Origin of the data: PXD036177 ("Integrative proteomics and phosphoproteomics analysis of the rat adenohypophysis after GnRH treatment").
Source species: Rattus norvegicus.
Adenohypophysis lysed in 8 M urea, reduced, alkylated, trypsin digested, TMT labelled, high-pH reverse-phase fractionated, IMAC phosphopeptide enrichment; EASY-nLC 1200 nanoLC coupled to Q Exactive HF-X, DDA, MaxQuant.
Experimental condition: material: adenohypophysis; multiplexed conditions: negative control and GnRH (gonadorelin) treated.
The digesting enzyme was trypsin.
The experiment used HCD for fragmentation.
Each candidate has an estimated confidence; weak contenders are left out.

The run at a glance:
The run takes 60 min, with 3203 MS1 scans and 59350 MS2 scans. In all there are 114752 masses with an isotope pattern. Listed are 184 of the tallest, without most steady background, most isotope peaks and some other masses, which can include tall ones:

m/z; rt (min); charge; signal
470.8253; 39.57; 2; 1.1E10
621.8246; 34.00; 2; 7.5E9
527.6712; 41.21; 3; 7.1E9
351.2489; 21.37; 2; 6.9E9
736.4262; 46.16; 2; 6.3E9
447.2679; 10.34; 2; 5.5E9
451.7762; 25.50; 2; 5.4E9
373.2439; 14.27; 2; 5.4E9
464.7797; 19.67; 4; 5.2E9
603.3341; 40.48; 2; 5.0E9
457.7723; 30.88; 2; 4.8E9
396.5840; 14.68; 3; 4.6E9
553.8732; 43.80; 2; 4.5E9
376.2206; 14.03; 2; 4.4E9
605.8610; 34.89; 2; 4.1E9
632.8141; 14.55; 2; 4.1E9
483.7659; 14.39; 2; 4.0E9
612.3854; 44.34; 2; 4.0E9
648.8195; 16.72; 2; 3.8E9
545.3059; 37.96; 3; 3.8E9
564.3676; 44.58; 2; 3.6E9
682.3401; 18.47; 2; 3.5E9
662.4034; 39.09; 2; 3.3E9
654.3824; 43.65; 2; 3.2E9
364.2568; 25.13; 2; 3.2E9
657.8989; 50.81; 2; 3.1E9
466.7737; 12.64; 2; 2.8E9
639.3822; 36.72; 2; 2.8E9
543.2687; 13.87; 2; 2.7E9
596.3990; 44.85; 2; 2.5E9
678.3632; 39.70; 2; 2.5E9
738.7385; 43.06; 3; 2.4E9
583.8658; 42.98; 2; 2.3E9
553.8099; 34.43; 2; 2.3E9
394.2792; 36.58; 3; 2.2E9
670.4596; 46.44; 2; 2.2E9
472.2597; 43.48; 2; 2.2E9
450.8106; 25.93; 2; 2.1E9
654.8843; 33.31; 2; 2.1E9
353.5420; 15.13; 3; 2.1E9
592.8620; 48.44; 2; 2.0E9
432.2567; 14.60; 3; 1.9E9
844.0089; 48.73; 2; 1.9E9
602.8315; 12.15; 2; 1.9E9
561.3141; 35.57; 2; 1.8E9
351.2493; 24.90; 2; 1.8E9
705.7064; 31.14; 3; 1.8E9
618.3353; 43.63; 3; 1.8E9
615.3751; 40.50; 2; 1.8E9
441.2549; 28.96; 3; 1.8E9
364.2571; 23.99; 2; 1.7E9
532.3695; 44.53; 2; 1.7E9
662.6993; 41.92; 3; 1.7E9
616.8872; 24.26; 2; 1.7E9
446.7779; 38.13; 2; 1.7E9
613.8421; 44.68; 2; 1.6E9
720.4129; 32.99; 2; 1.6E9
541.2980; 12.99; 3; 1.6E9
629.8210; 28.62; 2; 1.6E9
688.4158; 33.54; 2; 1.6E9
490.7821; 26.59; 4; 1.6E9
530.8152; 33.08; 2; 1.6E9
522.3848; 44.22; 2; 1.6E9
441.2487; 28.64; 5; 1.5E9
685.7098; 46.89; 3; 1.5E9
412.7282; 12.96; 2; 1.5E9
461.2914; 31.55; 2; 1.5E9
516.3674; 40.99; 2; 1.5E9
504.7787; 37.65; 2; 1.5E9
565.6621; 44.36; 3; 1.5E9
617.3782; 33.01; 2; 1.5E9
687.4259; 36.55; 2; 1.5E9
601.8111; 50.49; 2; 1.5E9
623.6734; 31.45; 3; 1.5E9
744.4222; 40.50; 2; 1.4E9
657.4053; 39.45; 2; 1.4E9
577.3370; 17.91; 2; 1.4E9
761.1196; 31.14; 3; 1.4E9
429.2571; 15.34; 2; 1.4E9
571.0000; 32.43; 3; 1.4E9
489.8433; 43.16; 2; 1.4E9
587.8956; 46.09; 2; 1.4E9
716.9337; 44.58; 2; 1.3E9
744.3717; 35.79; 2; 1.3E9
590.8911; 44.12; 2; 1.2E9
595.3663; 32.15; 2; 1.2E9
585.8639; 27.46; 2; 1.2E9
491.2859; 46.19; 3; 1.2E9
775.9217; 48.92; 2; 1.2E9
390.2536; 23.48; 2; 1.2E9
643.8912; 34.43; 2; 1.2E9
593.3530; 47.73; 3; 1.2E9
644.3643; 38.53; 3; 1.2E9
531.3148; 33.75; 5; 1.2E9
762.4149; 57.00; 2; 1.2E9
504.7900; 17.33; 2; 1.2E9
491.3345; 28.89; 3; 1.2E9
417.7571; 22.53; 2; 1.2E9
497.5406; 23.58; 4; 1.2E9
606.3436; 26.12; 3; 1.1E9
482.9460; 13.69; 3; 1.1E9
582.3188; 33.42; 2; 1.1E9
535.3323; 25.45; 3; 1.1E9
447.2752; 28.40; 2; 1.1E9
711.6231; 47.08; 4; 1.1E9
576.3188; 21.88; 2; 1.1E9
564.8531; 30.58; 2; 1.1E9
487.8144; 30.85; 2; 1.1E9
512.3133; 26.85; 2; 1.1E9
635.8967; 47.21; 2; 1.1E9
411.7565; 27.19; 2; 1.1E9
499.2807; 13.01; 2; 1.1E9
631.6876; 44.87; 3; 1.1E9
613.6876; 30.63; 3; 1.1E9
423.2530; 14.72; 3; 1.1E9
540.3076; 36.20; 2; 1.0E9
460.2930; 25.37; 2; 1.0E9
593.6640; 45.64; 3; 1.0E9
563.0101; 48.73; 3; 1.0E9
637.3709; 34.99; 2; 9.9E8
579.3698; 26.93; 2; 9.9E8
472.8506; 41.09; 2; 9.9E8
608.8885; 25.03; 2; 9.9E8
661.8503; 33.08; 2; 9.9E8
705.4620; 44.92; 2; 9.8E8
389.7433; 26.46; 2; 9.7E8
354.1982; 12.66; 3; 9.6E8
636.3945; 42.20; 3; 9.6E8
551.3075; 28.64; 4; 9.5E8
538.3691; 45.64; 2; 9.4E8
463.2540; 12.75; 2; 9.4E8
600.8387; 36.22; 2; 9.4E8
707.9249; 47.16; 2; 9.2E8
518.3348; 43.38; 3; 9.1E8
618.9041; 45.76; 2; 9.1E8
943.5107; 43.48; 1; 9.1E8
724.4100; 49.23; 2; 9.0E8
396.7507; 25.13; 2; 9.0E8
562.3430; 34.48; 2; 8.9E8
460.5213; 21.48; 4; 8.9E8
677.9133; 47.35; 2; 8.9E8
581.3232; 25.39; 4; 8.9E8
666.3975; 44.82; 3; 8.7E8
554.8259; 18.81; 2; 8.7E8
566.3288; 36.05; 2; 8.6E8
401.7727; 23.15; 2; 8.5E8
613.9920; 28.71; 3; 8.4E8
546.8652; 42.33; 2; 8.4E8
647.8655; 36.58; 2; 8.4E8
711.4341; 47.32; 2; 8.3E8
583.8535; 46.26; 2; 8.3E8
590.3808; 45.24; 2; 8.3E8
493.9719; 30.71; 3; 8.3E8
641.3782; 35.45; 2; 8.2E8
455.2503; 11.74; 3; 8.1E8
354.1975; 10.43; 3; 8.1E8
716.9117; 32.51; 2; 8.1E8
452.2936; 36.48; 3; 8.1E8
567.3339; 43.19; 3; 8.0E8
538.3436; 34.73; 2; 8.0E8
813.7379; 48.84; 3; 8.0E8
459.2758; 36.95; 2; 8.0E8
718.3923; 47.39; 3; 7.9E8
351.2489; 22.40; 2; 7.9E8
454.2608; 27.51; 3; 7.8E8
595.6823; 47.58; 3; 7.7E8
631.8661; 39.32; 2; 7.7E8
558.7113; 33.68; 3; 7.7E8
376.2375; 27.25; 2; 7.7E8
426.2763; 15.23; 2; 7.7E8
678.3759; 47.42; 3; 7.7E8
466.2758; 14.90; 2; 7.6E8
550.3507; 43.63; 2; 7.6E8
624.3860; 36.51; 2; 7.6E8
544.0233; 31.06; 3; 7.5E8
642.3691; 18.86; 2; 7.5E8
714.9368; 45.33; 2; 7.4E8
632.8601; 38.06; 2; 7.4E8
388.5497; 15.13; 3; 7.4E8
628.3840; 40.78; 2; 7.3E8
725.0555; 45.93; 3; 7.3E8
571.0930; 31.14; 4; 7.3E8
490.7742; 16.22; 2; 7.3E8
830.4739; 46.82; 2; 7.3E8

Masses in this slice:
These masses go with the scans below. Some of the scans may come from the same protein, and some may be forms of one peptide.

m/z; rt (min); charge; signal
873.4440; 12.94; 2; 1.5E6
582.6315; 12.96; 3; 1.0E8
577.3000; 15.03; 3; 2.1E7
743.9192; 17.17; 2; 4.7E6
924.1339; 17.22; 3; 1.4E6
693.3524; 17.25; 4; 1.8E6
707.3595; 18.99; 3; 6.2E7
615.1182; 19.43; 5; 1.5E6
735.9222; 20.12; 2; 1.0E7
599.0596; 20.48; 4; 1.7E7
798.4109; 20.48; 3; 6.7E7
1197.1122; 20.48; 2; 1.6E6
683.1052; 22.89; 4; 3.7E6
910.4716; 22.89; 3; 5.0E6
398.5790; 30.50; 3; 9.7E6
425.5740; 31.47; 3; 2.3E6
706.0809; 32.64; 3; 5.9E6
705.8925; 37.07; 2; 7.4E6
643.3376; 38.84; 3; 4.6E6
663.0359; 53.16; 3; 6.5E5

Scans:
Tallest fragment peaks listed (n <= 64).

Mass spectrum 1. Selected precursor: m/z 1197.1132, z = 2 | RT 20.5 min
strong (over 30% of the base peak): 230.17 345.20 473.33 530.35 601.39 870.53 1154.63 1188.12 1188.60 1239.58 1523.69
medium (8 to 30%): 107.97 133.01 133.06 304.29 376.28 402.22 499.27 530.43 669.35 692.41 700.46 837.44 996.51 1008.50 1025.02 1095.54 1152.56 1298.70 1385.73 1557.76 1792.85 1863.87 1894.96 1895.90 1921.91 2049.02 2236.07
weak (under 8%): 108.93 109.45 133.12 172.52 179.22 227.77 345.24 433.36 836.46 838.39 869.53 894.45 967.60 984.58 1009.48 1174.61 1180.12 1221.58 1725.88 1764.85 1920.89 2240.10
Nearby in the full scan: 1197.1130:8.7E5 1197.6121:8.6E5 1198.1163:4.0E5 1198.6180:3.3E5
Peptide call: (+229.16)-DGPP(+15.99)GPAGNSGSP(+15.99)GNP(+15.99)GVAGPK(+229.16)
Estimated confidence: leaning
Protein: Collagen alpha-1(III) chain (Col3a1, P13941), if the peptide is right
Annotated peaks:
| m/z | ion |
|---|---|
| 230.17 | tag ion |
| 345.20 | b1 |
| 376.28 | y1 |
| 402.22 | b2 |
| 473.33 | y2 |
| 499.27 | b3 |
| 530.35 | y3 |
| 601.39 | y4 |
| 669.35 | b5 |
| 700.46 | y5 |
| 837.44 | b7 |
| 870.53 | y7 |
| 894.45 | b8 |
| 984.58 | y8 |
| 996.51 | y20(2+) |
| 1008.50 | b9 |
| 1025.02 | y21(2+) |
| 1095.54 | b10 |
| 1152.56 | b11 |
| 1154.63 | y10 |
| 1188.12 | parent-H2O(2+) |
| 1188.60 | parent-NH3(2+) |
| 1221.58 | b12-H2O |
| 1239.58 | b12 |
| 1298.70 | y12 |
| 1385.73 | y13 |
| 1523.69 | b15 |
| 1764.85 | a18 |
| 1792.85 | b18 |
| 1863.87 | b19 |
| 1894.96 | y19 |
| 1920.89 | b20 |
| 1921.91 | b20 13C |
| 2049.02 | y21 |

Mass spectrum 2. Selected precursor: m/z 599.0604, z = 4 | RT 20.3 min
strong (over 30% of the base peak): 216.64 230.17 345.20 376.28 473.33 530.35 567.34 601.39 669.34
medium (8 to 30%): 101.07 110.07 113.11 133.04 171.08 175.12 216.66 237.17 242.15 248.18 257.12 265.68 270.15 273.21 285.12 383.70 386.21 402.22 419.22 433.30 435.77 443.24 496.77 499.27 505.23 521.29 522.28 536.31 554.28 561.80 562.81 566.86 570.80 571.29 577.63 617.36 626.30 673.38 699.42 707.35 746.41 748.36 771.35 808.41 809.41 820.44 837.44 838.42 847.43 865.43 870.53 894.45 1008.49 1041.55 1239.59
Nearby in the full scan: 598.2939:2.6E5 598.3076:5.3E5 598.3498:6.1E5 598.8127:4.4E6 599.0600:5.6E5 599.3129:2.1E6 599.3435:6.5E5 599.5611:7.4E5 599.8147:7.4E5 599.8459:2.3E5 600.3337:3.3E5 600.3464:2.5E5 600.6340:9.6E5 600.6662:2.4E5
Peptide call: (+229.16)-DGPP(+15.99)GPAGNSGSP(+15.99)GNP(+15.99)GVAGPK(+229.16)
Estimated confidence: leaning
Protein: Collagen alpha-1(III) chain (Col3a1, P13941), if the peptide is right
Annotated peaks:
| m/z | ion |
|---|---|
| 171.08 | internal-P(+15.99)G |
| 230.17 | tag ion |
| 237.17 | y2(2+) |
| 265.68 | y3(2+) |
| 270.15 | internal-P(+15.99)GV |
| 285.12 | internal-P(+15.99)GN |
| 345.20 | b1 |
| 376.28 | y1 |
| 402.22 | b2 |
| 435.77 | y7(2+) |
| 473.33 | y2 |
| 499.27 | b3 |
| 521.29 | y9(2+) |
| 530.35 | y3 |
| 601.39 | y4 |
| 669.34 | b5 |
| 837.44 | b7 |
| 870.53 | y7 |
| 894.45 | b8 |
| 1008.49 | b9 |
| 1239.59 | b12 |

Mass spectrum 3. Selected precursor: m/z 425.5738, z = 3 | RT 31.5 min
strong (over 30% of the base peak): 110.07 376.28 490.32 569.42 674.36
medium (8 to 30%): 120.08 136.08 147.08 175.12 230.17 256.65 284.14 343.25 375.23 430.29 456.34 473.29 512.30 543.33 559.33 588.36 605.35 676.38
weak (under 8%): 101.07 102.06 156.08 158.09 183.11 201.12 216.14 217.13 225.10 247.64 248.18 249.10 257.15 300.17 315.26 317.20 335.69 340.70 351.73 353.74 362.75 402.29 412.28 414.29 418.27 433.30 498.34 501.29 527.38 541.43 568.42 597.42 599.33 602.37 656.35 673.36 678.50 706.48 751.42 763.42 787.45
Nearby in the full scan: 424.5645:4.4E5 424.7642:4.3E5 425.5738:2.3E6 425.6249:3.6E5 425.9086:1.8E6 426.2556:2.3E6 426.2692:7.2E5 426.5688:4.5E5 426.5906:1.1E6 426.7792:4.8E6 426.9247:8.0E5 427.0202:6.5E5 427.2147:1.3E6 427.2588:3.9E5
Peptide call: (+229.16)-LFDASHSLR
Estimated confidence: confident
Protein: Bromodomain adjacent to zinc finger domain protein 2B (Baz2b, A0A0G2K175)
Annotated peaks:
| m/z | ion |
|---|---|
| 110.07 | immonium H |
| 120.08 | immonium F |
| 158.09 | y1-NH3 |
| 175.12 | y1 |
| 230.17 | tag ion |
| 247.64 | y4-H2O(2+) |
| 256.65 | y4(2+) |
| 300.17 | y5(2+) |
| 315.26 | a1 |
| 335.69 | y6(2+) |
| 343.25 | b1 |
| 375.23 | y3 |
| 490.32 | b2 |
| 512.30 | y4 |
| 599.33 | y5 |
| 605.35 | b3 |
| 676.38 | b4 |
| 763.42 | b5 |

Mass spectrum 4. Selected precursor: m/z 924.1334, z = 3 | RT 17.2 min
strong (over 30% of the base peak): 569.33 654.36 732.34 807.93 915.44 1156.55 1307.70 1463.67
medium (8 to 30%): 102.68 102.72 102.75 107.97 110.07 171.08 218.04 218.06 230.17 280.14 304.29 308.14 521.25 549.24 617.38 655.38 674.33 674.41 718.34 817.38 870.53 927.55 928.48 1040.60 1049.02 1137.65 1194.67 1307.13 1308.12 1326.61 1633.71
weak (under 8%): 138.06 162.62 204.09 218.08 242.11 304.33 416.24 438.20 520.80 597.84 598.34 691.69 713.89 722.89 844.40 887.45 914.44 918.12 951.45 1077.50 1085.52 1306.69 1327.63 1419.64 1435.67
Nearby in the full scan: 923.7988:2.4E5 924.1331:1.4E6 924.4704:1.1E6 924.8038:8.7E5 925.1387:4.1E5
Peptide call: (+229.16)-GENGSP(+15.99)GAP(+15.99)GAP(+15.99)GHP(+15.99)GPP(+15.99)GPVGPSGK(+229.16)
Estimated confidence: leaning
Protein: Collagen alpha-1(III) chain (Col3a1, P13941), if the peptide is right
Annotated peaks:
| m/z | ion |
|---|---|
| 110.07 | immonium H |
| 171.08 | internal-P(+15.99)G |
| 230.17 | tag ion |
| 242.11 | internal-P(+15.99)GA |
| 308.14 | internal-P(+15.99)GH |
| 416.24 | b2 |
| 438.20 | internal-P(+15.99)GPP(+15.99)G |
| 520.80 | y9(2+) |
| 549.24 | internal-P(+15.99)GAP(+15.99)GH |
| 569.33 | y10(2+) |
| 597.84 | y11(2+) |
| 598.34 | y11(2+) 13C |
| 617.38 | y4 |
| 654.36 | y12(2+) |
| 674.33 | b5 |
| 674.41 | y5 |
| 713.89 | y13-H2O(2+) |
| 722.89 | y13(2+) |
| 732.34 | b14(2+) |
| 807.93 | y15(2+) |
| 817.38 | b16(2+) |
| 844.40 | b7 |
| 870.53 | y7 |
| 915.44 | b8 |
| 918.12 | parent-H2O(3+) |
| 927.55 | y8 |
| 928.48 | y18(2+) |
| 1040.60 | y9 |
| 1049.02 | y21(2+) |
| 1077.50 | b22(2+) |
| 1085.52 | b10 |
| 1137.65 | y10 |
| 1156.55 | b11 |
| 1194.67 | y11 |
| 1307.70 | y12 |
| 1326.61 | b13 |
| 1463.67 | b14 |

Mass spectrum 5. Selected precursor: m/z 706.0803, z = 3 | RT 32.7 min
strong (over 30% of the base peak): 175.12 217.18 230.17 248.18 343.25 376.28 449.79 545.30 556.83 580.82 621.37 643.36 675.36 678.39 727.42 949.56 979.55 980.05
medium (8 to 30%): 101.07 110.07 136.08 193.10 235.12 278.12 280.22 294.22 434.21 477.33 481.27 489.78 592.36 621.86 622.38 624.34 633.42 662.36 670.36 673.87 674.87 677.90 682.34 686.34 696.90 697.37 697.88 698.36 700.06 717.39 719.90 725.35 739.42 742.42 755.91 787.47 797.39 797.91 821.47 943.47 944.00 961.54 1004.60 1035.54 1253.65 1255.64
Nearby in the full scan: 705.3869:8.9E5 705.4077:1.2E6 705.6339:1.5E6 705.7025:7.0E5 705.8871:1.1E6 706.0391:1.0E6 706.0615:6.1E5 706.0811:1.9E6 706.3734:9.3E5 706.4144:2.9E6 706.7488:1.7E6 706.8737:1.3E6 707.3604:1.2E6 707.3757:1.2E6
Peptide call: (+229.16)-AGNAPK(+229.16)DEIESAVK(+229.16)
Estimated confidence: fairly confident
Protein: Tryptophan--tRNA ligase, cytoplasmic (Wars1, Q6P7B0)
Annotated peaks:
| m/z | ion |
|---|---|
| 230.17 | tag ion |
| 376.28 | y1 |
| 556.83 | b7(2+) |
| 633.42 | y4 |
| 677.90 | b9(2+) |
| 700.06 | parent-H2O(3+) |
| 742.42 | b10(2+) |
| 787.47 | y10(2+) |
| 1004.60 | y7 |

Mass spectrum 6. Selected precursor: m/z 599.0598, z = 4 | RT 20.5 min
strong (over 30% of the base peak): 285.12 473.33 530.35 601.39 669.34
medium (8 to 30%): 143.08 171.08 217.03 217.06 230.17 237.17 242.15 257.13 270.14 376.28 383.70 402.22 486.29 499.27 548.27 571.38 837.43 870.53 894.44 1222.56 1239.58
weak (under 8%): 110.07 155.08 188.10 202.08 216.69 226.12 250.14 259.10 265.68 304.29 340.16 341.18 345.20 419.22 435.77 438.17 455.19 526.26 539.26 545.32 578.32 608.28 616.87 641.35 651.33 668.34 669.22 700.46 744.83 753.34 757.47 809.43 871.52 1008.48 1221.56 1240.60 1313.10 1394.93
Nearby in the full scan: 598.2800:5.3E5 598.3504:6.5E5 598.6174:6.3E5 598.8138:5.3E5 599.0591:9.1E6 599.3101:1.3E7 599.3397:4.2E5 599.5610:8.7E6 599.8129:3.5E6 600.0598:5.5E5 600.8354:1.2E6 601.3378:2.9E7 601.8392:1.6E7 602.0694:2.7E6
Peptide call: (+229.16)-DGPP(+15.99)GPAGNSGSP(+15.99)GNP(+15.99)GVAGPK(+229.16)
Estimated confidence: leaning
Protein: Collagen alpha-1(III) chain (Col3a1, P13941), if the peptide is right
Annotated peaks:
| m/z | ion |
|---|---|
| 143.08 | internal-P(+15.99)G-CO |
| 155.08 | internal-GP |
| 171.08 | internal-P(+15.99)G |
| 202.08 | internal-NS |
| 226.12 | internal-GPA |
| 230.17 | tag ion |
| 237.17 | y2(2+) |
| 259.10 | internal-GNS |
| 265.68 | y3(2+) |
| 270.14 | internal-P(+15.99)GV |
| 285.12 | internal-P(+15.99)GN |
| 340.16 | internal-PAGN |
| 341.18 | internal-P(+15.99)GVA |
| 345.20 | b1 |
| 376.28 | y1 |
| 402.22 | b2 |
| 435.77 | y7(2+) |
| 455.19 | internal-P(+15.99)GNP(+15.99)G |
| 473.33 | y2 |
| 499.27 | b3 |
| 530.35 | y3 |
| 601.39 | y4 |
| 641.35 | a5 |
| 651.33 | b5-H2O |
| 669.34 | b5 |
| 700.46 | y5 |
| 757.47 | y6 |
| 809.43 | a7 |
| 837.43 | b7 |
| 870.53 | y7 |
| 894.44 | b8 |
| 1221.56 | b12-H2O |
| 1222.56 | b12-NH3 |
| 1239.58 | b12 |

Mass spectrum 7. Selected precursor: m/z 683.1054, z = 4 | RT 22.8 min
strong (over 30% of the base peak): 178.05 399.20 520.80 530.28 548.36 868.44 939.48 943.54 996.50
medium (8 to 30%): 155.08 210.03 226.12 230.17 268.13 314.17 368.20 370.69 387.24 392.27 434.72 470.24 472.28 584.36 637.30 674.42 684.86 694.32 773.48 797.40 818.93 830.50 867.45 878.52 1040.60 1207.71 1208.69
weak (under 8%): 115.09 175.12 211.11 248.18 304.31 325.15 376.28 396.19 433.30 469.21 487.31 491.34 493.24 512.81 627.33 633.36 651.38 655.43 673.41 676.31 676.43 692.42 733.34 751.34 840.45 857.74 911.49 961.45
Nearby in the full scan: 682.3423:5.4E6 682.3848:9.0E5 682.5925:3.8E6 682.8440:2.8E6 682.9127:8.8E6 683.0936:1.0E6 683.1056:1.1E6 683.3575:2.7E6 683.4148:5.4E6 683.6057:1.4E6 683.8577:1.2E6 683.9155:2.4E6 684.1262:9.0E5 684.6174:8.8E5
Peptide call: unknown

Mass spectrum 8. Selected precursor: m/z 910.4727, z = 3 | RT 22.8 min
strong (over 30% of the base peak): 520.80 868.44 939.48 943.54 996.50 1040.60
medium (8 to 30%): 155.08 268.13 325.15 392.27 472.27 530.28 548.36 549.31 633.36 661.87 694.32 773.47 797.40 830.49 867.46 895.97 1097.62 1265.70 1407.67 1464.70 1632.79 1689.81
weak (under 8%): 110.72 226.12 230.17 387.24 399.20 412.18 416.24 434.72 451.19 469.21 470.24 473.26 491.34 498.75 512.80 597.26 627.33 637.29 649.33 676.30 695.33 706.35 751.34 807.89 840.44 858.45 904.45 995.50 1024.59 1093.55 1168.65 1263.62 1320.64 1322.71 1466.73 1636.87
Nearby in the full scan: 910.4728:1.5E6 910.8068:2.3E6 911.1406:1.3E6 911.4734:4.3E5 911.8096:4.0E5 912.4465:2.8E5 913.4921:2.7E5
Peptide call: not identified

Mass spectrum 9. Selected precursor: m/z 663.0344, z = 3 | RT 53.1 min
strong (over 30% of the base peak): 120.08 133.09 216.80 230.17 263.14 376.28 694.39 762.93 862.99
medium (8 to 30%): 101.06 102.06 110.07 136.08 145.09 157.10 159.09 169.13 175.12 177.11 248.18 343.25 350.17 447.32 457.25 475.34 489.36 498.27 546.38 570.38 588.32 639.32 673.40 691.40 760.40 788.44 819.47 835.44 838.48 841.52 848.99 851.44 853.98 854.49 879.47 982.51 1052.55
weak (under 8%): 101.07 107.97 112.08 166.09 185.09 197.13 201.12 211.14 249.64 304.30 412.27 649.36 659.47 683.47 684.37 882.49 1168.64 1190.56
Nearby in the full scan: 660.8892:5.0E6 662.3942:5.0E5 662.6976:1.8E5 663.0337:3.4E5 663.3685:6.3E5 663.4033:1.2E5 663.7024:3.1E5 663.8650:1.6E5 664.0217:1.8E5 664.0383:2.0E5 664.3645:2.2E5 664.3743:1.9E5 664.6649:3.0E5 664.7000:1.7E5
Peptide call: (+229.16)-LGFGSFVDK(+229.16)DISPF
Estimated confidence: fairly confident
Protein: Integrin beta (rCG_52552, A6IRK0)
Annotated peaks:
| m/z | ion |
|---|---|
| 120.08 | immonium F |
| 166.09 | y1 |
| 230.17 | tag ion |
| 263.14 | y2 |
| 343.25 | b1 |
| 350.17 | y3 |
| 588.32 | internal-DK(+229.16)D |
| 691.40 | b5 |
| 762.93 | b10(2+) |
| 819.47 | b11(2+) |
| 853.98 | b12-H2O(2+) |
| 854.49 | b12-H2O(2+) 13C |
| 862.99 | b12(2+) |
| 1052.55 | b8 |

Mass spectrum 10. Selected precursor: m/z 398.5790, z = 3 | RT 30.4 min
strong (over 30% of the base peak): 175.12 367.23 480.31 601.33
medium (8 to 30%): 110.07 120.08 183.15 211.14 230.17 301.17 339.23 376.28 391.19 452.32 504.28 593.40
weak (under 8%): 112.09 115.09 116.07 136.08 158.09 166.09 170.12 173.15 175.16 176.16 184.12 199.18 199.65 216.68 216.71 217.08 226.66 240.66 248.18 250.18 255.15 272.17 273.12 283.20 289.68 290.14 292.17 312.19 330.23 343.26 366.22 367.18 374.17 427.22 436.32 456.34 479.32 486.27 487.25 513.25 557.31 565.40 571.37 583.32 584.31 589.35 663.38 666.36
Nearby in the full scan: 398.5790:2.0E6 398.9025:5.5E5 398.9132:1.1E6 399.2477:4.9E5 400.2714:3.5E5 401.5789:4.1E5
Peptide call: (+229.16)-HLLPLTDR
Estimated confidence: confident
Protein: Integrin beta (rCG_52552, A6IRK0)
Annotated peaks:
| m/z | ion |
|---|---|
| 110.07 | immonium H |
| 112.09 | immonium R-NH3 |
| 158.09 | y1-NH3 |
| 175.12 | y1 |
| 183.15 | internal-LP-CO |
| 184.12 | b1(2+) |
| 211.14 | internal-LP |
| 217.08 | internal-TD |
| 230.17 | tag ion |
| 240.66 | b2(2+) |
| 273.12 | y2-NH3 |
| 290.14 | y2 |
| 292.17 | y5-H2O(2+) |
| 301.17 | y5(2+) |
| 312.19 | internal-PLT |
| 339.23 | a1 |
| 367.23 | b1 |
| 374.17 | y3-NH3 |
| 391.19 | y3 |
| 427.22 | internal-PLTD |
| 452.32 | a2 |
| 480.31 | b2 |
| 486.27 | y4-H2O |
| 487.25 | y4-NH3 |
| 504.28 | y4 |
| 565.40 | a3 |
| 583.32 | y5-H2O |
| 584.31 | y5-NH3 |
| 593.40 | b3 |
| 601.33 | y5 |

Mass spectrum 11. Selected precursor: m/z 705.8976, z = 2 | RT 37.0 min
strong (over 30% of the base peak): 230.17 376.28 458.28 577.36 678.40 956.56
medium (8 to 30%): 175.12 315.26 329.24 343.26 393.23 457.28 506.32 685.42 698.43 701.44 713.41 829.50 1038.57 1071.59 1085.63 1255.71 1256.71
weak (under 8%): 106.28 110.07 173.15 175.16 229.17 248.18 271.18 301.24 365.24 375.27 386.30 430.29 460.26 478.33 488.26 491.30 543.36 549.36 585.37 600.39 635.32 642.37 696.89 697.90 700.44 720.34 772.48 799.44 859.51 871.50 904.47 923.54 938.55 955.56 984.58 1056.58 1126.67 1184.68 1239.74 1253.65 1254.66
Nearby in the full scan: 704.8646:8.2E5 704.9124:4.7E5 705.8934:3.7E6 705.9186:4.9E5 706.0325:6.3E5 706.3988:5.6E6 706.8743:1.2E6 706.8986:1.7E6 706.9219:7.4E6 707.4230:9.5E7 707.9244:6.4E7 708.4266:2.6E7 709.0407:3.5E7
Peptide call: (+229.16)-TEMEIAMK(+229.16)
Estimated confidence: tentative
Protein: RUN and FYVE domain-containing protein 1 (Rufy1, F1LR42), if the peptide is right
Annotated peaks:
| m/z | ion |
|---|---|
| 230.17 | tag ion |
| 376.28 | y1 |
| 460.26 | b2 |
| 696.89 | parent-H2O(2+) |
| 720.34 | b4 |
| 904.47 | b6 |

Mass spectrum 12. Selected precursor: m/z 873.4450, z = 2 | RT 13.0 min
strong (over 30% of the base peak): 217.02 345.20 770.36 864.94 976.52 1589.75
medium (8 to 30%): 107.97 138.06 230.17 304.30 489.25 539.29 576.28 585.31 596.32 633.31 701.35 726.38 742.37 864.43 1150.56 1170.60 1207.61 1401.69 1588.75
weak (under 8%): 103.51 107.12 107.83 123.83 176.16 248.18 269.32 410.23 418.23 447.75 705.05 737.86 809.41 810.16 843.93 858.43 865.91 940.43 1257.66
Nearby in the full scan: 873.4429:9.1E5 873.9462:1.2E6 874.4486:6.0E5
Peptide call: (+229.16)-DGSSGHP(+15.99)GPIGPP(+15.99)GPR
Estimated confidence: leaning
Protein: Collagen alpha-1(III) chain (Col3a1, P13941), if the peptide is right
Annotated peaks:
| m/z | ion |
|---|---|
| 230.17 | tag ion |
| 345.20 | b1 |
| 489.25 | b3 |
| 539.29 | y5 |
| 576.28 | b4 |
| 596.32 | y6 |
| 633.31 | b5 |
| 701.35 | y15(2+) |
| 737.86 | b14(2+) |
| 742.37 | a6 |
| 770.36 | b6 |
| 864.43 | parent-H2O(2+) |
| 864.94 | parent-NH3(2+) |
| 940.43 | b8 |
| 976.52 | y10 |
| 1150.56 | b10 |
| 1170.60 | y12 |
| 1207.61 | b11 |
| 1257.66 | y13 |
| 1401.69 | y15 |

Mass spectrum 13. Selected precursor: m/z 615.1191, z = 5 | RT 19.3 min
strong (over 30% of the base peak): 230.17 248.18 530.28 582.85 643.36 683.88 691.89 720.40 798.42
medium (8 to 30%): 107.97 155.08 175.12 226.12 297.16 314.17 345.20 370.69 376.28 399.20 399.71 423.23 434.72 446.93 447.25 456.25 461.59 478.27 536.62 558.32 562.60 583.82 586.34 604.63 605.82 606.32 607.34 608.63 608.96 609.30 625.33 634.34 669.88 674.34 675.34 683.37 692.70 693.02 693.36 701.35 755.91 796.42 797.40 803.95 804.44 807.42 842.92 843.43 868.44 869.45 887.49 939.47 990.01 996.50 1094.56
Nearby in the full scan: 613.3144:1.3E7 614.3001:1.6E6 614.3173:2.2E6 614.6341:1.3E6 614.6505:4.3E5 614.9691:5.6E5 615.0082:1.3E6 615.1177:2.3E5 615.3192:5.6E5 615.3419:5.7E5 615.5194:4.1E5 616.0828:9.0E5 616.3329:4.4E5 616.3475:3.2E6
Peptide call: (+229.16)-GEGGPP(+15.99)GAAGPP(+15.99)GGSGPAGPP(+15.99)GP(+15.99)QGVK(+229.16)GER
Estimated confidence: doubtful
Protein: Collagen alpha-1(III) chain (Col3a1, P13941), if the peptide is right
Annotated peaks:
| m/z | ion |
|---|---|
| 175.12 | y1 |
| 226.12 | internal-AGP |
| 230.17 | tag ion |
| 297.16 | internal-AAGP |
| 461.59 | y11(3+) |
| 530.28 | b4 |
| 536.62 | y14(3+) |
| 558.32 | y8(2+) |
| 643.36 | y10(2+) |
| 683.37 | y11-NH3(2+) |
| 691.89 | y11(2+) |
| 692.70 | y20(3+) |
| 720.40 | y12(2+) |
| 755.91 | y13(2+) |
| 797.40 | b7 |
| 804.44 | y14(2+) |
| 868.44 | b8 |
| 939.47 | b9 |
| 990.01 | y19(2+) |
| 996.50 | b10 |

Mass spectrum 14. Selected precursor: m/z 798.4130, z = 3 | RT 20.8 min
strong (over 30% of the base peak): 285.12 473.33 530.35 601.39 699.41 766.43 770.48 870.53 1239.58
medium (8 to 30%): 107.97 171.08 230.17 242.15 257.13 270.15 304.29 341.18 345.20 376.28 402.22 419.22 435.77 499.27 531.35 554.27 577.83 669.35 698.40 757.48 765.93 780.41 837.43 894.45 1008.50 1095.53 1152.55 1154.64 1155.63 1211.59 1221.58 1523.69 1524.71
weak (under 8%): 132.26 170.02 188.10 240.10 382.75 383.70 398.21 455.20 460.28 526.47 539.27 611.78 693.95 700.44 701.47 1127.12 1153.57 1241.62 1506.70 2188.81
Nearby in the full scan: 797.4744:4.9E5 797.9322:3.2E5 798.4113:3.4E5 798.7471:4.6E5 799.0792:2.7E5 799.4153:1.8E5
Peptide call: (+229.16)-DGPP(+15.99)GPAGNSGSP(+15.99)GNP(+15.99)GVAGPK(+229.16)
Estimated confidence: leaning
Protein: Collagen alpha-1(III) chain (Col3a1, P13941), if the peptide is right
Annotated peaks:
| m/z | ion |
|---|---|
| 171.08 | internal-P(+15.99)G |
| 230.17 | tag ion |
| 270.15 | internal-P(+15.99)GV |
| 285.12 | internal-P(+15.99)GN |
| 341.18 | internal-P(+15.99)GVA |
| 345.20 | b1 |
| 376.28 | y1 |
| 398.21 | internal-P(+15.99)GVAG |
| 402.22 | b2 |
| 435.77 | y7(2+) |
| 473.33 | y2 |
| 499.27 | b3 |
| 530.35 | y3 |
| 577.83 | y10(2+) |
| 601.39 | y4 |
| 669.35 | b5 |
| 757.48 | y6 |
| 837.43 | b7 |
| 870.53 | y7 |
| 894.45 | b8 |
| 1008.50 | b9 |
| 1095.53 | b10 |
| 1152.55 | b11 |
| 1154.64 | y10 |
| 1211.59 | a12 |
| 1221.58 | b12-H2O |
| 1239.58 | b12 |
| 1523.69 | b15 |

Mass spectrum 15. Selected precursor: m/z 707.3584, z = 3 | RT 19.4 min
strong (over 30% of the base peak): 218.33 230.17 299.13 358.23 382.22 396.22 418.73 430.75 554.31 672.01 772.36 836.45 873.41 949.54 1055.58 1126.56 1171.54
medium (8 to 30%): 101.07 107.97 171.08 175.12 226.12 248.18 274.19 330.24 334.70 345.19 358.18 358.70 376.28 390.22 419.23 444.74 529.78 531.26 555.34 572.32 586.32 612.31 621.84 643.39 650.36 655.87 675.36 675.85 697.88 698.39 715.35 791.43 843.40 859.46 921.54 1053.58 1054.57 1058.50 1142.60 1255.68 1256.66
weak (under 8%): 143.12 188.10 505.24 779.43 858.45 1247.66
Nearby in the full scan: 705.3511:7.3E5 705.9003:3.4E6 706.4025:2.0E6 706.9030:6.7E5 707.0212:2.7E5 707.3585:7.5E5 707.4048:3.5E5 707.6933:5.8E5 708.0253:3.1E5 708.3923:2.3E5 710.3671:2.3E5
Peptide call: (+229.16)-GPP(+15.99)GPQGLP(+15.99)GQP(+15.99)GTAGEP(+15.99)GR
Estimated confidence: doubtful
Protein: Collagen alpha-1(III) chain (Col3a1, P13941), if the peptide is right
Annotated peaks:
| m/z | ion |
|---|---|
| 101.07 | immonium Q |
| 175.12 | y1 |
| 230.17 | tag ion |
| 299.13 | internal-P(+15.99)GQ |
| 345.19 | y3 |
| 531.26 | y5 |
| 554.31 | b4 |
| 779.43 | b6 |
| 836.45 | b7 |
| 873.41 | y9 |
| 921.54 | a8 |
| 949.54 | b8 |
| 1058.50 | y11 |
| 1171.54 | y12 |
| 1247.66 | b11 |

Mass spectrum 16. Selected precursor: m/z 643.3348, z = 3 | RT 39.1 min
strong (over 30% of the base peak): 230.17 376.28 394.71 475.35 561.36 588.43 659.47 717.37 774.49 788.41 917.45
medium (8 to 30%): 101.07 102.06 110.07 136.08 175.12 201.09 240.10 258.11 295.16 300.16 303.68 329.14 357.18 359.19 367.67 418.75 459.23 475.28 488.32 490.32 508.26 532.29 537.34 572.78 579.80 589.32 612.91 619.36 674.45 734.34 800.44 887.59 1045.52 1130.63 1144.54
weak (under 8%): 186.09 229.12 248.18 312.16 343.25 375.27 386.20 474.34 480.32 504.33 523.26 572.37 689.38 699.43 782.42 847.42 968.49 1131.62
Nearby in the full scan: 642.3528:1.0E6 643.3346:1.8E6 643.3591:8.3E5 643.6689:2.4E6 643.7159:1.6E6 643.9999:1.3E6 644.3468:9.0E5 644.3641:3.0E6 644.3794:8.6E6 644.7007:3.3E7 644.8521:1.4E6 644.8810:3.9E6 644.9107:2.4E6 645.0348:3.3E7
Peptide call: (+229.16)-DM(+15.99)NQILDAYENK(+229.16)
Estimated confidence: confident
Protein: Tryptophan--tRNA ligase, cytoplasmic (Wars1, Q6P7B0)
Annotated peaks:
| m/z | ion |
|---|---|
| 101.07 | immonium Q |
| 102.06 | immonium E |
| 136.08 | immonium Y |
| 230.17 | tag ion |
| 376.28 | y1 |
| 490.32 | y2 |
| 589.32 | y8-NH3(2+) |
| 619.36 | y3 |
| 734.34 | b4 |
| 782.42 | y4 |
| 847.42 | b5 |
| 968.49 | y6 |

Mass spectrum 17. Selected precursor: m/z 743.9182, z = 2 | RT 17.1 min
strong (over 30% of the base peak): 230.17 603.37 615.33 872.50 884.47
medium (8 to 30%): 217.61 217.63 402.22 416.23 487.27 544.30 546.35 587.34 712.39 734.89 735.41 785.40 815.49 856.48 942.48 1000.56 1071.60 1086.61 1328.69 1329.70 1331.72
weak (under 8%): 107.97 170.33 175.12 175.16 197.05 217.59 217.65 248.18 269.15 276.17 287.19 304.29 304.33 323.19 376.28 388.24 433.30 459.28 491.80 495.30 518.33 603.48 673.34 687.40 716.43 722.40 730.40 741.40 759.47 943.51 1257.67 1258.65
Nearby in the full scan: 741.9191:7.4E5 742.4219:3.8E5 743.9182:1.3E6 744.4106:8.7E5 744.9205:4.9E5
Peptide call: (+229.16)-GEAGAP(+15.99)GVP(+15.99)GGK(+229.16)
Estimated confidence: leaning
Protein: Collagen alpha-1(III) chain (Col3a1, P13941), if the peptide is right
Annotated peaks:
| m/z | ion |
|---|---|
| 230.17 | tag ion |
| 287.19 | b1 |
| 376.28 | y1 |
| 388.24 | a2 |
| 416.23 | b2 |
| 433.30 | y2 |
| 459.28 | a3 |
| 487.27 | b3 |
| 544.30 | b4 |
| 587.34 | a5 |
| 603.37 | y4 |
| 615.33 | b5 |
| 735.41 | parent-NH3(2+) |
| 785.40 | b7 |
| 856.48 | a8 |
| 872.50 | y7 |
| 884.47 | b8 |
| 1000.56 | y9 |
| 1071.60 | y10 |

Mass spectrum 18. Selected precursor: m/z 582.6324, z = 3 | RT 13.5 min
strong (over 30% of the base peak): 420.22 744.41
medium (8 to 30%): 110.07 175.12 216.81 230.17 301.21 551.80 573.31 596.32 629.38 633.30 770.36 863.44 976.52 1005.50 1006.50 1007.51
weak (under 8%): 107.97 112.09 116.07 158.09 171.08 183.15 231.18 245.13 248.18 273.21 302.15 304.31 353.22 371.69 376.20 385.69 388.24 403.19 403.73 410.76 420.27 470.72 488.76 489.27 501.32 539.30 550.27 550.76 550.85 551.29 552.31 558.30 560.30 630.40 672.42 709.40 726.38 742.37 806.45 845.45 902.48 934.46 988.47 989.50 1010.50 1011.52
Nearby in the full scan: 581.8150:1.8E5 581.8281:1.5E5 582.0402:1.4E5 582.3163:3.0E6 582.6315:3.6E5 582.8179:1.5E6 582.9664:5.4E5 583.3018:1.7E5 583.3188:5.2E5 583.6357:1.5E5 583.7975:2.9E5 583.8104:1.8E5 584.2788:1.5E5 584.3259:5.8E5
Peptide call: (+229.16)-DGSSGHP(+15.99)GPIGPP(+15.99)GPR
Estimated confidence: doubtful
Protein: Collagen alpha-1(III) chain (Col3a1, P13941), if the peptide is right
Annotated peaks:
| m/z | ion |
|---|---|
| 110.07 | immonium H |
| 112.09 | immonium R-NH3 |
| 158.09 | y1-NH3 |
| 175.12 | y1 |
| 230.17 | tag ion |
| 231.18 | tag ion 13C |
| 385.69 | b6(2+) |
| 403.73 | y8(2+) |
| 470.72 | b8(2+) |
| 539.30 | y5 |
| 596.32 | y6 |
| 633.30 | b5 |
| 709.40 | y7 |
| 742.37 | a6 |
| 770.36 | b6 |
| 806.45 | y8 |
| 976.52 | y10 |

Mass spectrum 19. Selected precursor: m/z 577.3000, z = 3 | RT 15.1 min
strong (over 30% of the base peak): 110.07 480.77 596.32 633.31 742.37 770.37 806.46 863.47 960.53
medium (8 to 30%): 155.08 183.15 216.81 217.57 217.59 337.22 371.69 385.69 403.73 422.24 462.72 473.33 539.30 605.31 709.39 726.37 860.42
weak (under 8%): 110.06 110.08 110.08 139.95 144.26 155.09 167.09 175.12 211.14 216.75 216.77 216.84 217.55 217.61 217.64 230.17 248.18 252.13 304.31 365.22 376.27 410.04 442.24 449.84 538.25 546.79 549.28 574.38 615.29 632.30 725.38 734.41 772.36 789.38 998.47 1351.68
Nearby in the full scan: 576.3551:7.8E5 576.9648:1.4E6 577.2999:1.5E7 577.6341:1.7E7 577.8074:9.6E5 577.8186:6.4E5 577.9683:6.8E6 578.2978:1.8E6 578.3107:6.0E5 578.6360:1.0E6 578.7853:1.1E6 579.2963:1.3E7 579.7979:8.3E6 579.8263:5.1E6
Peptide call: (+229.16)-DGSSGHPGPIGPP(+15.99)GPR
Estimated confidence: leaning
Protein: Collagen alpha-1(III) chain (Col3a1, P13941), if the peptide is right
Annotated peaks:
| m/z | ion |
|---|---|
| 110.07 | immonium H |
| 155.08 | internal-PG |
| 175.12 | y1 |
| 183.15 | internal-PI-CO |
| 211.14 | internal-PI |
| 230.17 | tag ion |
| 252.13 | internal-PGP |
| 365.22 | internal-PGPI |
| 385.69 | b6(2+) |
| 403.73 | y8(2+) |
| 422.24 | internal-PGPIG |
| 442.24 | y4 |
| 462.72 | b8(2+) |
| 480.77 | y10(2+) |
| 539.30 | y5 |
| 596.32 | y6 |
| 605.31 | a5 |
| 615.29 | b5-H2O |
| 633.31 | b5 |
| 709.39 | y7 |
| 742.37 | a6 |
| 770.37 | b6 |
| 806.46 | y8 |
| 863.47 | y9 |
| 960.53 | y10 |

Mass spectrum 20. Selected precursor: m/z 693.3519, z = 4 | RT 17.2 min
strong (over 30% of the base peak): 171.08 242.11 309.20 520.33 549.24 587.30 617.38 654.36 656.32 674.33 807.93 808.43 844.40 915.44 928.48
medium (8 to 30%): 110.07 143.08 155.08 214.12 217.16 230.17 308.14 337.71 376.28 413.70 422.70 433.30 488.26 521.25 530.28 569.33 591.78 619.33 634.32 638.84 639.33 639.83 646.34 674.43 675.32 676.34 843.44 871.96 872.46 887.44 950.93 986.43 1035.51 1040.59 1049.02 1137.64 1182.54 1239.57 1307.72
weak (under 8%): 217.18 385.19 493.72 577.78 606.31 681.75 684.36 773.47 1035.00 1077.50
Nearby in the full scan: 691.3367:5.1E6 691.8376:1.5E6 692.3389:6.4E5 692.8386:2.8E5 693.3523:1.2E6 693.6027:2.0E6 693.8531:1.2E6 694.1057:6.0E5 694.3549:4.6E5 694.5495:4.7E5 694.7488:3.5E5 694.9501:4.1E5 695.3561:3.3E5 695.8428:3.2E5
Peptide call: (+229.16)-GENGSP(+15.99)GAP(+15.99)GAP(+15.99)GHP(+15.99)GPP(+15.99)GPVGPSGK(+229.16)
Estimated confidence: leaning
Protein: Collagen alpha-1(III) chain (Col3a1, P13941), if the peptide is right
Annotated peaks:
| m/z | ion |
|---|---|
| 110.07 | immonium H |
| 143.08 | internal-P(+15.99)G-CO |
| 155.08 | internal-GP |
| 171.08 | internal-P(+15.99)G |
| 230.17 | tag ion |
| 242.11 | internal-P(+15.99)GA |
| 308.14 | internal-P(+15.99)GH |
| 309.20 | y4(2+) |
| 337.71 | y5(2+) |
| 376.28 | y1 |
| 433.30 | y2 |
| 520.33 | y3 |
| 530.28 | b3 |
| 549.24 | internal-P(+15.99)GAP(+15.99)GH |
| 569.33 | y10(2+) |
| 587.30 | b4 |
| 617.38 | y4 |
| 619.33 | y18(3+) |
| 646.34 | a5 |
| 654.36 | y12(2+) |
| 656.32 | b5-H2O |
| 674.33 | b5 |
| 773.47 | y6 |
| 807.93 | y15(2+) |
| 808.43 | y15(2+) 13C |
| 843.44 | y16(2+) |
| 844.40 | b7 |
| 871.96 | y17(2+) |
| 887.44 | a8 |
| 915.44 | b8 |
| 928.48 | y18(2+) |
| 950.93 | b19(2+) |
| 1040.59 | y9 |
| 1077.50 | b22(2+) |
| 1137.64 | y10 |
| 1307.72 | y12 |

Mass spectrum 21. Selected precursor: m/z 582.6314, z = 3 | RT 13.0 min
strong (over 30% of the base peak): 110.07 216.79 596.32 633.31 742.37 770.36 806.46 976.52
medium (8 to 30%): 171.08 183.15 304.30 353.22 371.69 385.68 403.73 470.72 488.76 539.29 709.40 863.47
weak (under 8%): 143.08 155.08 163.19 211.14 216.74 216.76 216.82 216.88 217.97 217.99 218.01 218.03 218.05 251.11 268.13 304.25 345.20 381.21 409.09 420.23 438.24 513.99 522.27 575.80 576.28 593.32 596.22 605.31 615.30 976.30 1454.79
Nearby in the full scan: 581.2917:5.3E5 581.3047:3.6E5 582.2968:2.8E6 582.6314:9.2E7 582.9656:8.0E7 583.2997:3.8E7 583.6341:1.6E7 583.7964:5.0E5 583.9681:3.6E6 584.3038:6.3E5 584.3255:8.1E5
Peptide call: (+229.16)-DGSSGHP(+15.99)GPIGPP(+15.99)GPR
Estimated confidence: leaning
Protein: Collagen alpha-1(III) chain (Col3a1, P13941), if the peptide is right
Annotated peaks:
| m/z | ion |
|---|---|
| 110.07 | immonium H |
| 143.08 | internal-P(+15.99)G-CO |
| 155.08 | internal-GP |
| 171.08 | internal-P(+15.99)G |
| 183.15 | internal-PI-CO |
| 211.14 | internal-PI |
| 251.11 | internal-HP(+15.99) |
| 268.13 | internal-P(+15.99)GP |
| 345.20 | b1 |
| 381.21 | internal-P(+15.99)GPI |
| 385.68 | b6(2+) |
| 403.73 | y8(2+) |
| 438.24 | internal-P(+15.99)GPIG |
| 470.72 | b8(2+) |
| 488.76 | y10(2+) |
| 522.27 | y5-NH3 |
| 539.29 | y5 |
| 575.80 | b10(2+) |
| 576.28 | b4 |
| 596.32 | y6 |
| 605.31 | a5 |
| 615.30 | b5-H2O |
| 633.31 | b5 |
| 709.40 | y7 |
| 742.37 | a6 |
| 770.36 | b6 |
| 806.46 | y8 |
| 863.47 | y9 |
| 976.52 | y10 |

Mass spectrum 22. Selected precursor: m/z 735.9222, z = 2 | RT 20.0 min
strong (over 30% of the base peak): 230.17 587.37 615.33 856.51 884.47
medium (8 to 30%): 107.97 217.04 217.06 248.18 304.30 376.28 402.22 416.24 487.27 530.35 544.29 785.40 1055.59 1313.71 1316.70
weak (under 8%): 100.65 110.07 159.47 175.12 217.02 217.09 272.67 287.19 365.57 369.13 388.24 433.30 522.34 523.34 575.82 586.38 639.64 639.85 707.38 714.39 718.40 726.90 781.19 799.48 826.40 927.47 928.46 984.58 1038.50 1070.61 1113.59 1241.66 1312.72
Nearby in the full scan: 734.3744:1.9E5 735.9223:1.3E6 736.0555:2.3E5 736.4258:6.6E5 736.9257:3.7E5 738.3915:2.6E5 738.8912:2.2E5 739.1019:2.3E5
Peptide call: (+229.16)-GEAGAP(+15.99)GVPGGK(+229.16)
Estimated confidence: leaning
Protein: Collagen alpha-1(III) chain (Col3a1, P13941), if the peptide is right
Annotated peaks:
| m/z | ion |
|---|---|
| 230.17 | tag ion |
| 287.19 | b1 |
| 376.28 | y1 |
| 388.24 | a2 |
| 416.24 | b2 |
| 433.30 | y2 |
| 487.27 | b3 |
| 544.29 | b4 |
| 587.37 | y4 |
| 615.33 | b5 |
| 785.40 | b7 |
| 856.51 | y7 |
| 884.47 | b8 |
| 984.58 | y9 |

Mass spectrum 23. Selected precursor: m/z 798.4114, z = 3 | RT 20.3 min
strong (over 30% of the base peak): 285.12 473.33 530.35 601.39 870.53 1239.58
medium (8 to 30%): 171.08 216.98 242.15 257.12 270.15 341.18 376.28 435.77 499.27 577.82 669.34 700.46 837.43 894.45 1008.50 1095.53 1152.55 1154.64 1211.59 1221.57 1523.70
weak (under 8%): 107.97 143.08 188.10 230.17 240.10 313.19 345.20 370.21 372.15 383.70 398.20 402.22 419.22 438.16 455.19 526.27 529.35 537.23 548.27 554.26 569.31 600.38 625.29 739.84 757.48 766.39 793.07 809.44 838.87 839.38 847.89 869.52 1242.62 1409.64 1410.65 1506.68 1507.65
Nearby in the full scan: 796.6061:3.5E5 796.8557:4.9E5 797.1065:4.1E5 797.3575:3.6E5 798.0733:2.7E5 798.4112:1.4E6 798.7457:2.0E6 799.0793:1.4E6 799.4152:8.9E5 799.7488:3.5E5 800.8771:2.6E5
Peptide call: (+229.16)-DGPP(+15.99)GPAGNSGSP(+15.99)GNP(+15.99)GVAGPK(+229.16)
Estimated confidence: leaning
Protein: Collagen alpha-1(III) chain (Col3a1, P13941), if the peptide is right
Annotated peaks:
| m/z | ion |
|---|---|
| 143.08 | internal-P(+15.99)G-CO |
| 171.08 | internal-P(+15.99)G |
| 230.17 | tag ion |
| 270.15 | internal-P(+15.99)GV |
| 285.12 | internal-P(+15.99)GN |
| 341.18 | internal-P(+15.99)GVA |
| 345.20 | b1 |
| 372.15 | internal-SP(+15.99)GN |
| 376.28 | y1 |
| 398.20 | internal-P(+15.99)GVAG |
| 402.22 | b2 |
| 435.77 | y7(2+) |
| 455.19 | internal-P(+15.99)GNP(+15.99)G |
| 473.33 | y2 |
| 499.27 | b3 |
| 530.35 | y3 |
| 554.26 | internal-P(+15.99)GNP(+15.99)GV |
| 569.31 | y10-NH3(2+) |
| 577.82 | y10(2+) |
| 601.39 | y4 |
| 669.34 | b5 |
| 700.46 | y5 |
| 757.48 | y6 |
| 766.39 | b6 |
| 809.44 | a7 |
| 837.43 | b7 |
| 870.53 | y7 |
| 894.45 | b8 |
| 1008.50 | b9 |
| 1095.53 | b10 |
| 1152.55 | b11 |
| 1154.64 | y10 |
| 1211.59 | a12 |
| 1221.57 | b12-H2O |
| 1239.58 | b12 |
| 1409.64 | b14 |
| 1410.65 | b14 13C |
| 1506.68 | b15-NH3 |
| 1523.70 | b15 |

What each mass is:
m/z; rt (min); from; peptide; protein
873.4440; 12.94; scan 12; (+229.16)-DGSSGHP(+15.99)GPIGPP(+15.99)GPR (uncertain); Col3a1, if the peptide is right
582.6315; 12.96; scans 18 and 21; (+229.16)-DGSSGHP(+15.99)GPIGPP(+15.99)GPR (uncertain); Col3a1, if the peptide is right
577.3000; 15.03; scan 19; (+229.16)-DGSSGHPGPIGPP(+15.99)GPR (uncertain); Col3a1, if the peptide is right
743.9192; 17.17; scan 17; (+229.16)-GEAGAP(+15.99)GVP(+15.99)GGK(+229.16) (uncertain); Col3a1, if the peptide is right
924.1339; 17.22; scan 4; (+229.16)-GENGSP(+15.99)GAP(+15.99)GAP(+15.99)GHP(+15.99)GPP(+15.99)GPVGPSGK(+229.16) (uncertain); Col3a1, if the peptide is right
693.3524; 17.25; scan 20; (+229.16)-GENGSP(+15.99)GAP(+15.99)GAP(+15.99)GHP(+15.99)GPP(+15.99)GPVGPSGK(+229.16) (uncertain); Col3a1, if the peptide is right
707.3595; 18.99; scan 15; (+229.16)-GPP(+15.99)GPQGLP(+15.99)GQP(+15.99)GTAGEP(+15.99)GR (only a guess); Col3a1, if the peptide is right
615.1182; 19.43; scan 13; (+229.16)-GEGGPP(+15.99)GAAGPP(+15.99)GGSGPAGPP(+15.99)GP(+15.99)QGVK(+229.16)GER (only a guess); Col3a1, if the peptide is right
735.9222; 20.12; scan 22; (+229.16)-GEAGAP(+15.99)GVPGGK(+229.16) (uncertain); Col3a1, if the peptide is right
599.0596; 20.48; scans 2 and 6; (+229.16)-DGPP(+15.99)GPAGNSGSP(+15.99)GNP(+15.99)GVAGPK(+229.16) (uncertain); Col3a1, if the peptide is right
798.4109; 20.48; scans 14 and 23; (+229.16)-DGPP(+15.99)GPAGNSGSP(+15.99)GNP(+15.99)GVAGPK(+229.16) (uncertain); Col3a1, if the peptide is right
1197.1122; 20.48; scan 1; (+229.16)-DGPP(+15.99)GPAGNSGSP(+15.99)GNP(+15.99)GVAGPK(+229.16) (uncertain); Col3a1, if the peptide is right
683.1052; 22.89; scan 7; unassigned; -
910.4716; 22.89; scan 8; unassigned; -
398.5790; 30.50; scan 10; (+229.16)-HLLPLTDR; Integrin beta (A6IRK0)
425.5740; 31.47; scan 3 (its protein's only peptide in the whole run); (+229.16)-LFDASHSLR; Baz2b (rests on one peptide)
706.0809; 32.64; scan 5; (+229.16)-AGNAPK(+229.16)DEIESAVK(+229.16); Wars1
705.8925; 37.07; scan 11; (+229.16)-TEMEIAMK(+229.16) (uncertain); Rufy1, if the peptide is right
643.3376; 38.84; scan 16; (+229.16)-DM(+15.99)NQILDAYENK(+229.16); Wars1
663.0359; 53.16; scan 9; (+229.16)-LGFGSFVDK(+229.16)DISPF; Integrin beta (A6IRK0)

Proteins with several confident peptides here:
- Scans 5 and 16: 2 peptides of Tryptophan--tRNA ligase, cytoplasmic (Wars1, Q6P7B0). These scans cover residues 32-45 and 146-157 of its 481 residues.
- Scans 9 and 10: 2 peptides of Integrin beta (rCG_52552, A6IRK0). These scans cover residues 177-190 and 219-226 of its 815 residues.